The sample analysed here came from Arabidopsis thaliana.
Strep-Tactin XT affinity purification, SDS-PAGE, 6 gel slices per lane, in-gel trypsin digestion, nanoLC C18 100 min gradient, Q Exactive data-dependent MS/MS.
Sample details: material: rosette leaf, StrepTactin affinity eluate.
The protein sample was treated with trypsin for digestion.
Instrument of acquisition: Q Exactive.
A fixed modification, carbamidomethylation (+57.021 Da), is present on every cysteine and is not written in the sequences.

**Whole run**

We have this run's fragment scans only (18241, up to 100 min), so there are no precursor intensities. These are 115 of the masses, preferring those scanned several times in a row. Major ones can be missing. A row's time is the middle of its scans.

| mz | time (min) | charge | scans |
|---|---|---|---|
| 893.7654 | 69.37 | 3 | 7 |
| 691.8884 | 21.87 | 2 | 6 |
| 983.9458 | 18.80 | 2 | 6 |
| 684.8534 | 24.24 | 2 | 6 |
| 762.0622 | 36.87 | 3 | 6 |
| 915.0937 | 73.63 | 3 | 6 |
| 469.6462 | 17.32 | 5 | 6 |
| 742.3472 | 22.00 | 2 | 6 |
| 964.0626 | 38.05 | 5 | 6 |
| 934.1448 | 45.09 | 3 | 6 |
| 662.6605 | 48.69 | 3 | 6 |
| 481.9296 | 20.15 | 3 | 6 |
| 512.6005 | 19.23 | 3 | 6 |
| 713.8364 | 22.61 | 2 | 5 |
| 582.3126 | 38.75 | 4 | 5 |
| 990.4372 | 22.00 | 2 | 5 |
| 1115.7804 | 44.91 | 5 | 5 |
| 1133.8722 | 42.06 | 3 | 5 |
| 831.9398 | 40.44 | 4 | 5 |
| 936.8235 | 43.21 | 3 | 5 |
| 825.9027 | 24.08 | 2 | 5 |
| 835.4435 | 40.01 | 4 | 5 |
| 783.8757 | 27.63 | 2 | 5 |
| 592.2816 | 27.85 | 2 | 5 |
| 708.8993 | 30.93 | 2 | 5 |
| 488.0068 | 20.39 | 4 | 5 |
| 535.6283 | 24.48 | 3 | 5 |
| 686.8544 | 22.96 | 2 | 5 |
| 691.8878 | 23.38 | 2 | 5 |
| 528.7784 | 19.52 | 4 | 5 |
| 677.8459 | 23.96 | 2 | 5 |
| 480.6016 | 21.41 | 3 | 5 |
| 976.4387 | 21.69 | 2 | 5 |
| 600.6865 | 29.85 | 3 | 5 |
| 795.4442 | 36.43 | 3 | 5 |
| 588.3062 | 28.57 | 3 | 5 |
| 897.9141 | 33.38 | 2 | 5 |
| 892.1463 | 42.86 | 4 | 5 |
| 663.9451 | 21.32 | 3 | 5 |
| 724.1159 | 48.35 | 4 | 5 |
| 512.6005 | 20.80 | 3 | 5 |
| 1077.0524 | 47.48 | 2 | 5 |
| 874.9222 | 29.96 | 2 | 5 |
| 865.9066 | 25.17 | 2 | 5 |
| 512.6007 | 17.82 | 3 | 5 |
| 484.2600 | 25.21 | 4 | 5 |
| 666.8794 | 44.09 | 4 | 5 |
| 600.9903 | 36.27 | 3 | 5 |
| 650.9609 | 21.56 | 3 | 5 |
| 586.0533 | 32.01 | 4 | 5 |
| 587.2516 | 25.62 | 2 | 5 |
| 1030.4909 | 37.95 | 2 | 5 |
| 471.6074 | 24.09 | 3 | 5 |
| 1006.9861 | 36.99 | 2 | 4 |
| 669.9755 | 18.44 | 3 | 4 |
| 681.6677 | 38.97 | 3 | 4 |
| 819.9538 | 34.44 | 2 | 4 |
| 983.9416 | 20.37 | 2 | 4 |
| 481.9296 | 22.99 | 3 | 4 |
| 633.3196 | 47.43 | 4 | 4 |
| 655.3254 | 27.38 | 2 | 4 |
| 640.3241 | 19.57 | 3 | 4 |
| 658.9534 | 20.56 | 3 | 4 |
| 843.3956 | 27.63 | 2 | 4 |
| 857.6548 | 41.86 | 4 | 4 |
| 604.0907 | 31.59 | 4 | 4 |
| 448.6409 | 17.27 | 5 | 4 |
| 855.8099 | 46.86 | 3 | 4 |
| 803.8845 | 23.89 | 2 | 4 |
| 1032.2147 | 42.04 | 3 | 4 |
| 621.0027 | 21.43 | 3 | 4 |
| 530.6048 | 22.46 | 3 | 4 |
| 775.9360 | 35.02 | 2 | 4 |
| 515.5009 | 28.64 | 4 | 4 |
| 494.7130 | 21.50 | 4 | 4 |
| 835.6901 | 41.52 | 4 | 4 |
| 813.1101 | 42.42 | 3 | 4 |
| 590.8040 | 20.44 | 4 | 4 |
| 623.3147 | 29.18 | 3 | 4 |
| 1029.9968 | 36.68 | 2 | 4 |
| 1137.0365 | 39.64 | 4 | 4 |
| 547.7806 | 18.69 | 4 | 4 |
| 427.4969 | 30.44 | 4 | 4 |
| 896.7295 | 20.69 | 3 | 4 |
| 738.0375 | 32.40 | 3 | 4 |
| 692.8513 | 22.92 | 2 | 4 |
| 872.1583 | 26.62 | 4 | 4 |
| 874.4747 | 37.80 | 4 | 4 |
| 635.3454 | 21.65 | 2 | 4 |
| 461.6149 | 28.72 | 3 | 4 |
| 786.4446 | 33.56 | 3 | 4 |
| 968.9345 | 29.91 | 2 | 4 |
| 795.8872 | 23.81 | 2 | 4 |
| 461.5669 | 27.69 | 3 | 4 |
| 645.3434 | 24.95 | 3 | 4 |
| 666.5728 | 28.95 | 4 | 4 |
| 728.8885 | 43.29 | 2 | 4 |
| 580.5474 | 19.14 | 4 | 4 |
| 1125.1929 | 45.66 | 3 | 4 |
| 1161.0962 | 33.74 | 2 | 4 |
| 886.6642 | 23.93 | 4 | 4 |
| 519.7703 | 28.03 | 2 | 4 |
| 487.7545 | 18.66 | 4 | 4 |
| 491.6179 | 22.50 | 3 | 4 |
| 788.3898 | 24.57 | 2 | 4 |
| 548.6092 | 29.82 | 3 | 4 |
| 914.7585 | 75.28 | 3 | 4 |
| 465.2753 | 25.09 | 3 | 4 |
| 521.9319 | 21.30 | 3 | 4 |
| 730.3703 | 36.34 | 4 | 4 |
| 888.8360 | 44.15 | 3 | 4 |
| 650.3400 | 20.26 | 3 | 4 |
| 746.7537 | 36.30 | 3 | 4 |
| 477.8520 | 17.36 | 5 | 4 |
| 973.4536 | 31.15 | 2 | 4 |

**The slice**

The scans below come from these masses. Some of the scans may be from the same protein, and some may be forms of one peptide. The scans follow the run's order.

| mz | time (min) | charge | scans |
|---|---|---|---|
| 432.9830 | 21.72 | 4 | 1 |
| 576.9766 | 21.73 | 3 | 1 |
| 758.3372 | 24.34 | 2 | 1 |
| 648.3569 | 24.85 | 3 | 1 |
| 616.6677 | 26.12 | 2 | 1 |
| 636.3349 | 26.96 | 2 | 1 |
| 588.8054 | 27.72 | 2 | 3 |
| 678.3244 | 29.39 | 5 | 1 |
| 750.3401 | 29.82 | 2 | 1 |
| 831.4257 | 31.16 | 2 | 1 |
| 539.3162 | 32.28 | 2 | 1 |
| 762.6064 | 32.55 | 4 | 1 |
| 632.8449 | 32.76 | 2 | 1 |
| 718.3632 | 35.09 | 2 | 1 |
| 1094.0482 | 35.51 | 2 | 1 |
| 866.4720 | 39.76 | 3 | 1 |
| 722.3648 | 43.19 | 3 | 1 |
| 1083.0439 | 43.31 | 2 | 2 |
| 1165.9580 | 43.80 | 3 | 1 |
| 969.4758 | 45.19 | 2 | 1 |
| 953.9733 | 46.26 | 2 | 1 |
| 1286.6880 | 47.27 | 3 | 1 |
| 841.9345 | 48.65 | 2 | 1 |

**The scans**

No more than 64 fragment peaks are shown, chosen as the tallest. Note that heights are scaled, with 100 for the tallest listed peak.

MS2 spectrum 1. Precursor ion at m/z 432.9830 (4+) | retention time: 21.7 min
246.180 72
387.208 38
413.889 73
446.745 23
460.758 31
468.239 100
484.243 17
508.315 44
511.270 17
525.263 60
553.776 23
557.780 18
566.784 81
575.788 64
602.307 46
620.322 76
Fragment matches: y2 246.18, y4 508.32, b7 2+ 387.21, b9 2+ 525.26, b10 2+ 575.79, b10-H2O 2+ 566.78, b11-H2O 2+ 602.31
Peptide: AHKDLAHFETAYVVK
Match probability: 0.90
Source protein: Protein arginine N-methyltransferase 1.5 (PMRT15, Q8GWT4)

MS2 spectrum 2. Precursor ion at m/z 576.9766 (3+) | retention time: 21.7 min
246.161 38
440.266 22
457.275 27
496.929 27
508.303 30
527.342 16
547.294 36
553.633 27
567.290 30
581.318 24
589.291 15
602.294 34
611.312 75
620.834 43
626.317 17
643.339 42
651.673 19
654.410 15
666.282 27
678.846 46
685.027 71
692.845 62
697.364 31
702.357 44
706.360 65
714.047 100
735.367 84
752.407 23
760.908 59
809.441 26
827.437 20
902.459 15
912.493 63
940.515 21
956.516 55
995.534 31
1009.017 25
Fragment matches: y4 508.30, y7 809.44, y8 956.52, y9 2+ 547.29, y13 2+ 760.91, b11 2+ 611.31, b12 2+ 692.85, y13-NH3 2+ 752.41, b8-H2O 902.46, b11-H2O 2+ 602.29
Peptide: AHKDLAHFETAYVVK
Match probability: 0.90
Source protein: Protein arginine N-methyltransferase 1.5 (PMRT15, Q8GWT4)

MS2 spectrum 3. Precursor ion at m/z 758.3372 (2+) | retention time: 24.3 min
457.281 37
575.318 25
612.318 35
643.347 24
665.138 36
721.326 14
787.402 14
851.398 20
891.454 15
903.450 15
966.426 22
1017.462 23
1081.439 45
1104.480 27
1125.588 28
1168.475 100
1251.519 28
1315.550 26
Fragment matches: y5 575.32, y7 851.40, y8 966.43, y9 1081.44, y10 1168.48, y11 1315.55, y7-CH4SO 787.40, y10-CH4SO 1104.48
Peptide: LSFSDDM(+15.99)ESNLNK
Match probability: 0.99
Source protein: Plastidial pyruvate kinase 1, chloroplastic (PKP1, Q9LIK0)

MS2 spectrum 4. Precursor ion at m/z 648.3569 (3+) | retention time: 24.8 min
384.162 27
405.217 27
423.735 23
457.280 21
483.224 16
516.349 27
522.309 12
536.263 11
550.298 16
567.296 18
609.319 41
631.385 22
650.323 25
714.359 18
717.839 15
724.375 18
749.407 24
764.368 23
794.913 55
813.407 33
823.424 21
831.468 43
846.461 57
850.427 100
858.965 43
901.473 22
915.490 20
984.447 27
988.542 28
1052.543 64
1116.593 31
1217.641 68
Fragment matches: y4 516.35, y5 631.39, y8 988.54, y9 1116.59, y10 1217.64, y10 2+ 609.32, y14 2+ 794.91, y16 2+ 915.49, y12-NH3 2+ 714.36, y15-NH3 2+ 850.43
Peptide: LLQSGQVTQEDIDKIQK
Match probability: 0.90
Source protein: 2-oxoglutarate dehydrogenase, mitochondrial (AT9943_LOCUS23167, A0A7G2FPY4)

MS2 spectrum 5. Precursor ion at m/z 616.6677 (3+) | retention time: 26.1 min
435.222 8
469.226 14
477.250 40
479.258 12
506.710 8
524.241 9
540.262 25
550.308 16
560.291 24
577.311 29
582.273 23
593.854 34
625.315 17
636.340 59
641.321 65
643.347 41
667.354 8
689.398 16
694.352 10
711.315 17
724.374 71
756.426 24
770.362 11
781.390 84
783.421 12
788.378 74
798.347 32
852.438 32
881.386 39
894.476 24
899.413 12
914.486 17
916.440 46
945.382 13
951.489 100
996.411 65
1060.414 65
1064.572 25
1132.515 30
Fragment matches: y4 479.26, y5 550.31, y7 724.37, y8 781.39, y9 894.48, y10 951.49, y11 1064.57, b5 636.34, b6 783.42
Peptide: KIQEHFLGLGSSAGQFK selected as M+1
Match probability: 0.99
Source protein: Jasmonoyl--L-amino acid synthetase JAR1 (JAR1, Q9SKE2)

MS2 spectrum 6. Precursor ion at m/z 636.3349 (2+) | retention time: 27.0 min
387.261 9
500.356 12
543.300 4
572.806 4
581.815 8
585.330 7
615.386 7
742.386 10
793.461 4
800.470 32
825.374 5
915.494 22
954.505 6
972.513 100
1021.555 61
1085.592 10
Fragment matches: y4 500.36, y5 615.39, y7 800.47, y8 915.49, y9 972.51, y10 1085.59, y10 2+ 543.30, y9-H2O 954.51
Peptide: GEIGDGQDILVR
Match probability: 0.99
Source protein: Bifunctional riboflavin biosynthesis protein RIBA 1, chloroplastic (RIBA1, P47924)

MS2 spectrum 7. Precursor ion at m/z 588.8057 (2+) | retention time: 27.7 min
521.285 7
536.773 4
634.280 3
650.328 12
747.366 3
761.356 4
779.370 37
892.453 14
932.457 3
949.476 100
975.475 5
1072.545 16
Fragment matches: y4 521.29, y5 650.33, y6 779.37, y7 892.45, y8 949.48, y6-H2O 761.36, y8-NH3 932.46
Peptide: NLGIEEQFAR
Match probability: 0.99
Source protein: PB1 domain-containing protein (AN1_LOCUS7164, A0A654EQW2)

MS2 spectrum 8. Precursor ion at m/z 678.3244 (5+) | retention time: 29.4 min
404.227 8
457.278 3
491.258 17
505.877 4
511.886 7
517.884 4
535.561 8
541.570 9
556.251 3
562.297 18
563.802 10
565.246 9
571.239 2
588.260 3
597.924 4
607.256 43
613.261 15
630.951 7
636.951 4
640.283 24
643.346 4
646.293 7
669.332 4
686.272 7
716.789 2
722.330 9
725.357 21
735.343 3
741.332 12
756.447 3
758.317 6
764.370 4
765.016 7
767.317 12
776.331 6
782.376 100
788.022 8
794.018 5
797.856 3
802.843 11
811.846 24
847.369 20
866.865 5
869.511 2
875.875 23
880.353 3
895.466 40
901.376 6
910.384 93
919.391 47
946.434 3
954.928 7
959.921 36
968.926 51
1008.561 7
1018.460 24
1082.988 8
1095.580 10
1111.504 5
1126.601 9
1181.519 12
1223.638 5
Fragment matches: y4 404.23, y5 491.26, y6 562.30, y7 725.36, y8 782.38, y9 895.47, y10 1008.56, y11 1095.58, y13 1223.64, b5 571.24, b6 686.27, b8 880.35, b15 2+ 776.33, b15 3+ 517.88, b16 2+ 811.85, b16 3+ 541.57, b17 2+ 847.37, b17 3+ 565.25, b18 2+ 875.88, b19 2+ 919.39, b19 3+ 613.26, b20 2+ 968.93, b20 3+ 646.29, b21 2+ 1018.46, b22 2+ 1082.99, b22 3+ 722.33, b23 2+ 1111.50, b23 3+ 741.33, b24 3+ 765.02, b25 3+ 794.02, y8-H2O 764.37, b14-H2O 2+ 716.79, b15-H2O 2+ 767.32, b16-H2O 2+ 802.84, b18-H2O 2+ 866.87, b19-H2O 2+ 910.38, b20-H2O 2+ 959.92, b25-H2O 2+ 1181.52
Peptide: SPRDDDGHGTHTSSTAAGSVVEGASLLGYASGTAR
Match probability: 0.99
Source protein: Subtilisin-like protease SBT1.7 (SBT1.7, O65351)

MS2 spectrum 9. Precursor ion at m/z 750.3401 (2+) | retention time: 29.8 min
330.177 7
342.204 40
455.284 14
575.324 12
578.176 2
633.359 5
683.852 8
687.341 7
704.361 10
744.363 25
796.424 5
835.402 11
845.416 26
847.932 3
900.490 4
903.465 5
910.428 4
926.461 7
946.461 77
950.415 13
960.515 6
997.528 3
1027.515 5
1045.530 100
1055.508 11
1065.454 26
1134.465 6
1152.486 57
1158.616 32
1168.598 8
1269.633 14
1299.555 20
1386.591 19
Compared with scan 3, the neutral mass is about 15.99 Da lighter. Recurring here: scan 3's y5. Shifted by that mass: that scan's y7 to 835.40, y9 to 1065.45, y10 to 1152.49, y11 to 1299.56.
Fragment matches: y5 575.32, y6 704.36, y7 835.40, y9 1065.45, y10 1152.49, y11 1299.56, y12 1386.59, y6-NH3 687.34
Peptide: LSFSDDMESNLNK
Match probability: 0.99
Source protein: Plastidial pyruvate kinase 1, chloroplastic (PKP1, Q9LIK0)
Probably co-isolated: DLLIVTTGSQAEPR/2 at m/z 750.41, with b3 342.20, y7 744.36, y8 845.42, y9 946.46, y10 1045.53, y11 1158.62

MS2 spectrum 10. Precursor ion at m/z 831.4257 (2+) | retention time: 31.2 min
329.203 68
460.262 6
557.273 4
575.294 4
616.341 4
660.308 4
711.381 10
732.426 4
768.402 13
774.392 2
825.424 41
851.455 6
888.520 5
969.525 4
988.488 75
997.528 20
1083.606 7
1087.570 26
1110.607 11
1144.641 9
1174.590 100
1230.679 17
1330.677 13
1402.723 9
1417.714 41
Fragment matches: y7 711.38, y8 768.40, y9 825.42, y10 988.49, y12 1174.59, y14 1330.68, y15 1417.71, b6 575.29, b6-H2O 557.27
Peptide: MISGVSVYGGPGLDPGR
Match probability: 0.99
Source protein: Subtilisin-like protease SBT1.5 (SBT1.5, Q9LUM3)

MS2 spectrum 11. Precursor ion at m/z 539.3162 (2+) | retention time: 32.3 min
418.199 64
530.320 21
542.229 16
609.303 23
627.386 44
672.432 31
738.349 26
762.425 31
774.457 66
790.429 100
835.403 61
Fragment matches: y4 530.32, y5 627.39, y6 774.46, b6 790.43, a6 762.43
Peptide: FRFPLELR
Match probability: 0.99
Source protein: Protein PLASTID TRANSCRIPTIONALLY ACTIVE 10 (PTAC10, F4JF21)

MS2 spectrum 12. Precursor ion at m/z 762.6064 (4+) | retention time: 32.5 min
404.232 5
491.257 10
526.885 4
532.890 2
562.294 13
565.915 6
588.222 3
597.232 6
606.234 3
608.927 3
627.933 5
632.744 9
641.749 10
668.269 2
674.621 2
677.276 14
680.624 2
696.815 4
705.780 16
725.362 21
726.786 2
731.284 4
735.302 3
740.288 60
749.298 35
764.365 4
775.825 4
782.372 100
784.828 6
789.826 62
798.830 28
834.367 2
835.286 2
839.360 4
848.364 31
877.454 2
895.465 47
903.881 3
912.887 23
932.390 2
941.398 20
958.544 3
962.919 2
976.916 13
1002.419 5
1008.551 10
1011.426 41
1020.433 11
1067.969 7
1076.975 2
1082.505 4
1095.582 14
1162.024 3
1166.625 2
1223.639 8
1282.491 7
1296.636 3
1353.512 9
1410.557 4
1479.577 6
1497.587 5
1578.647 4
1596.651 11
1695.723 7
Against scan 8, the neutral mass is about 340.19 Da lighter. The peaks in common include that scan's y5, y6, y7, y8, y9, y10, y11 and y13. Shifted by that mass, divided by the ion's charge: scan 8's b15 2+ to 606.23 (b12 2+ here), b16 2+ to 641.75 (b13 2+ here), b17 2+ to 677.28 (b14 2+ here), b18 2+ to 705.78 (b15 2+ here), b19 2+ to 749.30 (b16 2+ here).
Fragment matches: y4 404.23, y5 491.26, y6 562.29, y7 725.36, y8 782.37, y9 895.47, y10 1008.55, y11 1095.58, y12 1166.63, y13 1223.64, b12 2+ 606.23, b13 1282.49, b13 2+ 641.75, b14 2+ 677.28, b15 1410.56, b15 2+ 705.78, b16 1497.59, b16 2+ 749.30, b17 1596.65, b17 2+ 798.83, b17 3+ 532.89, b18 1695.72, b18 2+ 848.36, b18 3+ 565.92, b19 2+ 912.89, b19 3+ 608.93, b20 2+ 941.40, b20 3+ 627.93, b21 2+ 976.92, b22 2+ 1020.43, b22 3+ 680.62, b23 2+ 1076.98, b25 2+ 1162.02, y8-H2O 764.37, y9-H2O 877.45, b12-H2O 2+ 597.23, b13-H2O 2+ 632.74, b14-H2O 2+ 668.27, b16-H2O 1479.58, b16-H2O 2+ 740.29, b17-H2O 1578.65, b17-H2O 2+ 789.83, b18-H2O 2+ 839.36, b19-H2O 2+ 903.88, b20-H2O 2+ 932.39, b22-H2O 2+ 1011.43, b23-H2O 2+ 1067.97
Peptide: DDDGHGTHTSSTAAGSVVEGASLLGYASGTAR
Match probability: 0.99
Source protein: Subtilisin-like protease SBT1.7 (SBT1.7, O65351)

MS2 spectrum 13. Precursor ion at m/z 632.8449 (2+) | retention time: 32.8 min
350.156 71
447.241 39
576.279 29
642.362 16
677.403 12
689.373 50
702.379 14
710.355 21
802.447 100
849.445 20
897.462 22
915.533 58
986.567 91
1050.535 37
Fragment matches: y3 447.24, y4 576.28, y5 689.37, y6 802.45, y7 915.53, y8 986.57, b3 350.16
Peptide: MFAILLEHYK
Match probability: 0.99
Source protein: Threonine--tRNA ligase, mitochondrial 1 (THRRS, O04630) (or a close relative)

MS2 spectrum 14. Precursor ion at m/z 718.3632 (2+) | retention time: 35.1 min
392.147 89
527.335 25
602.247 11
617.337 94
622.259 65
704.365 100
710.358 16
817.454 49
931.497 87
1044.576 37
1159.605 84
Fragment matches: y5 617.34, y6 704.37, y7 817.45, y8 931.50, y9 1044.58, y10 1159.61, b3 392.15, b5-NH3 602.25
Peptide: FEDLNLSPELMK
Match probability: 0.99
Source protein: DEAD-box ATP-dependent RNA helicase 38 (RH38, Q93ZG7)

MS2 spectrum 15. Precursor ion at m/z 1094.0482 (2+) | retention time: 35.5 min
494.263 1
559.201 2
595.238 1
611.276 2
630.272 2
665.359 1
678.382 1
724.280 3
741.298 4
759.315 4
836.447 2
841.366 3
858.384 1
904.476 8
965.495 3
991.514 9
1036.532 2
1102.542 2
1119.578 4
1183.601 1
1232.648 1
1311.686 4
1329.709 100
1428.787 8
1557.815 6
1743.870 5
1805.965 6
Fragment matches: y4 494.26, y6 678.38, y8 904.48, y9 991.51, y10 1119.58, y11 1232.65, y12 1329.71, y12 2+ 665.36, y13 1428.79, y14 1557.82, y16 1743.87, b6 630.27, b7 759.32, b8 858.38, y10-NH3 1102.54, y12-H2O 1311.69, b7-H2O 741.30, b8-NH3 841.37
Peptide: SLNEGEEVPLQSPEAIEAFK
Match probability: 0.99
Source protein: Protein PLASTID TRANSCRIPTIONALLY ACTIVE 10 (PTAC10, F4JF21)

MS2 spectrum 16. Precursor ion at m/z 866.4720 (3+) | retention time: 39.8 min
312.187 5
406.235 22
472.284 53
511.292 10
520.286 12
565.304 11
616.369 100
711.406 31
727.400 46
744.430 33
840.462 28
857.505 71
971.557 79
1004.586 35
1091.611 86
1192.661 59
Fragment matches: y4 406.24, y6 616.37, y7 744.43, y8 857.51, y9 1004.59, y10 1091.61, y11 1192.66, b9 971.56, y7-NH3 727.40, b8-H2O 840.46
Peptide: FLKPDGISIPSSYTSFIQPITASK
Match probability: 0.90
Source protein: Protein arginine N-methyltransferase 1.5 (PMRT15, Q8GWT4)

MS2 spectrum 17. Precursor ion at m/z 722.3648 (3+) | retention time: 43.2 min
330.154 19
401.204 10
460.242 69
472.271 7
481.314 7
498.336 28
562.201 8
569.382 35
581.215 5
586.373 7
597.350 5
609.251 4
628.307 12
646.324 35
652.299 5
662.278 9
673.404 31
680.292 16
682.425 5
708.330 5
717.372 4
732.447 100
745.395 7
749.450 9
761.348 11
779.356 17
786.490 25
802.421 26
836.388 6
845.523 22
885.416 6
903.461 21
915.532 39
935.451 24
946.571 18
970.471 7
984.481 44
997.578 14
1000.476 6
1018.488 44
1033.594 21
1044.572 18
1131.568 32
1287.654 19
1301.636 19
Fragment matches: y4 460.24, y5 646.32, y6 745.40, y7 802.42, y8 903.46, y9 1018.49, y10 1131.57, y12 1287.65, b6 581.22, b7 680.29, b8 779.36, b10 935.45, y5-H2O 628.31, y9-H2O 1000.48, b7-H2O 662.28, b8-H2O 761.35, a7 652.30, SDVV internal 401.20
Peptide: AGSYSDVVVGVLDTGVWPESK
Match probability: 0.99
Source protein: Subtilisin-like protease SBT1.7 (SBT1.7, O65351)

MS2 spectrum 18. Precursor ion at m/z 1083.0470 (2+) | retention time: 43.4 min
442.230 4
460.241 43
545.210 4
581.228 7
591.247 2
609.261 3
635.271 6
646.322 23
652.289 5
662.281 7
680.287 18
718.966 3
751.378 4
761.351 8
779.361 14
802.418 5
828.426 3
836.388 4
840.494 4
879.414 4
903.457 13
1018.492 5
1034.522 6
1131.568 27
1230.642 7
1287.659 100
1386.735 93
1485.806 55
Same neutral mass as scan 17, at another charge and at about the same time. Shared peaks include that scan's b8, y4, y5, y7, y8, y9, y10 and y12.
Fragment matches: y4 460.24, y5 646.32, y7 802.42, y8 903.46, y9 1018.49, y10 1131.57, y11 1230.64, y12 1287.66, y13 1386.74, y14 1485.81, b6 581.23, b7 680.29, b8 779.36, b11 1034.52, y4-H2O 442.23, b7-H2O 662.28, b8-H2O 761.35
Peptide: AGSYSDVVVGVLDTGVWPESK
Match probability: 0.99
Source protein: Subtilisin-like protease SBT1.7 (SBT1.7, O65351)

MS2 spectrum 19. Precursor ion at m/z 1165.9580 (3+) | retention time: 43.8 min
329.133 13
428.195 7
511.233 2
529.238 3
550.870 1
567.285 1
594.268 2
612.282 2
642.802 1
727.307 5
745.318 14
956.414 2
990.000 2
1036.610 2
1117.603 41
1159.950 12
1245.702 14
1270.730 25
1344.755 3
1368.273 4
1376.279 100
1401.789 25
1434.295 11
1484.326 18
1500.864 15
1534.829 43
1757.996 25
Fragment matches: y5 567.29, y11 1117.60, y12 1245.70, y13 1344.76, y14 1401.79, y15 1500.86, y18 1758.00, y26 2+ 1270.73, y28 2+ 1376.28, y30 2+ 1484.33, y31 2+ 1534.83, b3 428.20, b4 529.24, b6 745.32, b8 956.41, b4-H2O 511.23, b5-H2O 612.28, b6-H2O 727.31, b19-NH3 2+ 990.00, parent-H2O 3+ 1159.95
Peptide: (+27.99)-HYVTTDPNPTASISILGTVVGVKPSPVVAAFSSR
Match probability: 0.35
Also possible: none of these - 0.65
Source protein: Subtilisin-like protease SBT1.7 (SBT1.7, O65351), if the peptide is right

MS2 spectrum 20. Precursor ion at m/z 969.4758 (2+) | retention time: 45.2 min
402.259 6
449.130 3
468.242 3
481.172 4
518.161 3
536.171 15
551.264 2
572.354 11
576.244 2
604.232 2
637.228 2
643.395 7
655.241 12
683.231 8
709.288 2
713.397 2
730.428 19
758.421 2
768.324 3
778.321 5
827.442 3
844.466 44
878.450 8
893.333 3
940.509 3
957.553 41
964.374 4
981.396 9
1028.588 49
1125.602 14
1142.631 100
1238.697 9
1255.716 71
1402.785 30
Fragment matches: y5 572.35, y6 643.40, y7 730.43, y8 844.47, y9 957.55, y10 1028.59, y11 1142.63, y12 1255.72, y13 1402.79, b5 683.23, b8 981.40, y7-NH3 713.40, y8-NH3 827.44, y11-NH3 1125.60, y12-NH3 1238.70, b7-NH3 893.33, b8-NH3 964.37, a5 655.24, DDW(+31.99) internal 449.13, DW(+31.99)F internal 481.17
Peptide: SDDW(+31.99)FLNALNSAGLLNR
Match probability: 0.85
Also possible: none of these - 0.15
Source protein: PB1 domain-containing protein (AN1_LOCUS7164, A0A654EQW2)

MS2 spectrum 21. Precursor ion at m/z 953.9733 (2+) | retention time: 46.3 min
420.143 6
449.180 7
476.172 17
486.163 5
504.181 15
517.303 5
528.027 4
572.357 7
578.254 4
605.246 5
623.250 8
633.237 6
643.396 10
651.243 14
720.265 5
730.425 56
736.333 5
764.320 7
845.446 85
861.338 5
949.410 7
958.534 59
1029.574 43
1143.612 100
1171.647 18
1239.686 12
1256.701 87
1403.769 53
Against scan 20, this peptide measures about 31.01 Da lighter. Recurring here: that scan's y5, y6 and y7.
Fragment matches: y5 572.36, y6 643.40, y7 730.43, y8 845.45, y9 958.53, y10 1029.57, y11 1143.61, y12 1256.70, y13 1403.77, b4 504.18, b5 651.24, b6 764.32, b8 949.41, y12-NH3 1239.69, b4-H2O 486.16, b5-H2O 633.24, b7-NH3 861.34, a5 623.25, a6 736.33
Peptide: SDDWFLNALN(+0.98)SAGLLNR
Match probability: 0.99
Source protein: PB1 domain-containing protein (AN1_LOCUS7164, A0A654EQW2)

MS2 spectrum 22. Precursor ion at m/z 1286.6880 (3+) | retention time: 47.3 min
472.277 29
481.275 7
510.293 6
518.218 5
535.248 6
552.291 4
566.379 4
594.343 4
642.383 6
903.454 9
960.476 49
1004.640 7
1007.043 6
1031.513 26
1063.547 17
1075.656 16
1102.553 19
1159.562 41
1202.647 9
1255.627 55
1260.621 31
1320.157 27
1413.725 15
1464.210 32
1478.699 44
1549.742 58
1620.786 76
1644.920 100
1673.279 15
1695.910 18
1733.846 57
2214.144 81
Fragment matches: y5 535.25, y9 903.45, y10 960.48, y11 1031.51, y12 1102.55, y13 1159.56, y14 1260.62, y15 1478.70, y16 1549.74, y17 1620.79, y18 1733.85, y23 2214.14, b16 1644.92, y5-NH3 518.22, PGVNI internal 481.28, PDLIA internal 510.29
Peptide: GPNSITPNILKPDLIAPGVNILAAW(+31.99)TGAAGPTGLASDSR
Match probability: 0.40
Also possible: none of these - 0.60
Source protein: Subtilisin-like protease SBT1.7 (SBT1.7, O65351), if the peptide is right

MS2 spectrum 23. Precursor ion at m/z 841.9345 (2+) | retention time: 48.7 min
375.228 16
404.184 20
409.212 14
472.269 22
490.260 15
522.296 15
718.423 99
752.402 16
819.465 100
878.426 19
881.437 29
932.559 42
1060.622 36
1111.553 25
Fragment matches: y3 409.21, y4 522.30, y6 718.42, y7 819.47, y8 932.56, y9 1060.62
Peptide: CIFSDQLTPVLAYR
Match probability: 0.90
Source protein: Anthranilate synthase alpha subunit 1, chloroplastic (ASA1, P32068)

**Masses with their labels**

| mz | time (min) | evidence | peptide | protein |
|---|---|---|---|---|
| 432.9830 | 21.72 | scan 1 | AHKDLAHFETAYVVK | PMRT15 |
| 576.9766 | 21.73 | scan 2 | AHKDLAHFETAYVVK | PMRT15 |
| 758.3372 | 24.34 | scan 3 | LSFSDDM(+15.99)ESNLNK | PKP1 |
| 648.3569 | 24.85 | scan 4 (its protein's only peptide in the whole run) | LLQSGQVTQEDIDKIQK | 2-oxoglutarate dehydrogenase, mitochondrial (A0A7G2FPY4) (rests on one peptide) |
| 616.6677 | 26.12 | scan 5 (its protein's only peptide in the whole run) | KIQEHFLGLGSSAGQFK selected as M+1 | JAR1 (rests on one peptide) |
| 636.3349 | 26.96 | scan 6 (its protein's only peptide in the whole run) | GEIGDGQDILVR | RIBA1 (rests on one peptide) |
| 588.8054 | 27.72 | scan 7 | NLGIEEQFAR | PB1 domain-containing protein (A0A654EQW2) |
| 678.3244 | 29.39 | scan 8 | SPRDDDGHGTHTSSTAAGSVVEGASLLGYASGTAR | SBT1.7 |
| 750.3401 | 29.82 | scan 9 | LSFSDDMESNLNK | PKP1 |
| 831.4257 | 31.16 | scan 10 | MISGVSVYGGPGLDPGR | SBT1.5 |
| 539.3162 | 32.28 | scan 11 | FRFPLELR | PTAC10 |
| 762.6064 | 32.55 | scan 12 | DDDGHGTHTSSTAAGSVVEGASLLGYASGTAR | SBT1.7 |
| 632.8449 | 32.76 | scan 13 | MFAILLEHYK | THRRS (or a close relative) |
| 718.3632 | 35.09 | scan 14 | FEDLNLSPELMK | RH38 |
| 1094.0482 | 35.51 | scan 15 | SLNEGEEVPLQSPEAIEAFK | PTAC10 |
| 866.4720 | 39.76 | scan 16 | FLKPDGISIPSSYTSFIQPITASK | PMRT15 |
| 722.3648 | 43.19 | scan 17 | AGSYSDVVVGVLDTGVWPESK | SBT1.7 |
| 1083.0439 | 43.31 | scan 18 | AGSYSDVVVGVLDTGVWPESK | SBT1.7 |
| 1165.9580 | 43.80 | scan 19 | (+27.99)-HYVTTDPNPTASISILGTVVGVKPSPVVAAFSSR (only a guess) | SBT1.7, if the peptide is right |
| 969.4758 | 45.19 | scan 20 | SDDW(+31.99)FLNALNSAGLLNR | PB1 domain-containing protein (A0A654EQW2) |
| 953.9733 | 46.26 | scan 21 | SDDWFLNALN(+0.98)SAGLLNR | PB1 domain-containing protein (A0A654EQW2) |
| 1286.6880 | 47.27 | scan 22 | GPNSITPNILKPDLIAPGVNILAAW(+31.99)TGAAGPTGLASDSR (only a guess) | SBT1.7, if the peptide is right |
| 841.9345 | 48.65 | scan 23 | CIFSDQLTPVLAYR | ASA1 |

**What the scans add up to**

- Scans 1, 2 and 16: 2 peptides of Protein arginine N-methyltransferase 1.5 (PMRT15, Q8GWT4). These scans cover residues 463-486 and 493-507 of its 642 residues.
- Scans 7, 20 and 21: 2 peptides of PB1 domain-containing protein (AN1_LOCUS7164, A0A654EQW2). These scans cover residues 199-215 and 324-333 of its 720 residues.
- Scans 8, 12, 17 and 18: 3 peptides of Subtilisin-like protease SBT1.7 (SBT1.7, O65351). These scans cover residues 127-147 and 205-239 of its 757 residues. Scans 19 and 22 may belong here too.
- Scans 11 and 15: 2 peptides of Protein PLASTID TRANSCRIPTIONALLY ACTIVE 10 (PTAC10, F4JF21). These scans cover residues 95-114 and 333-340 of its 668 residues.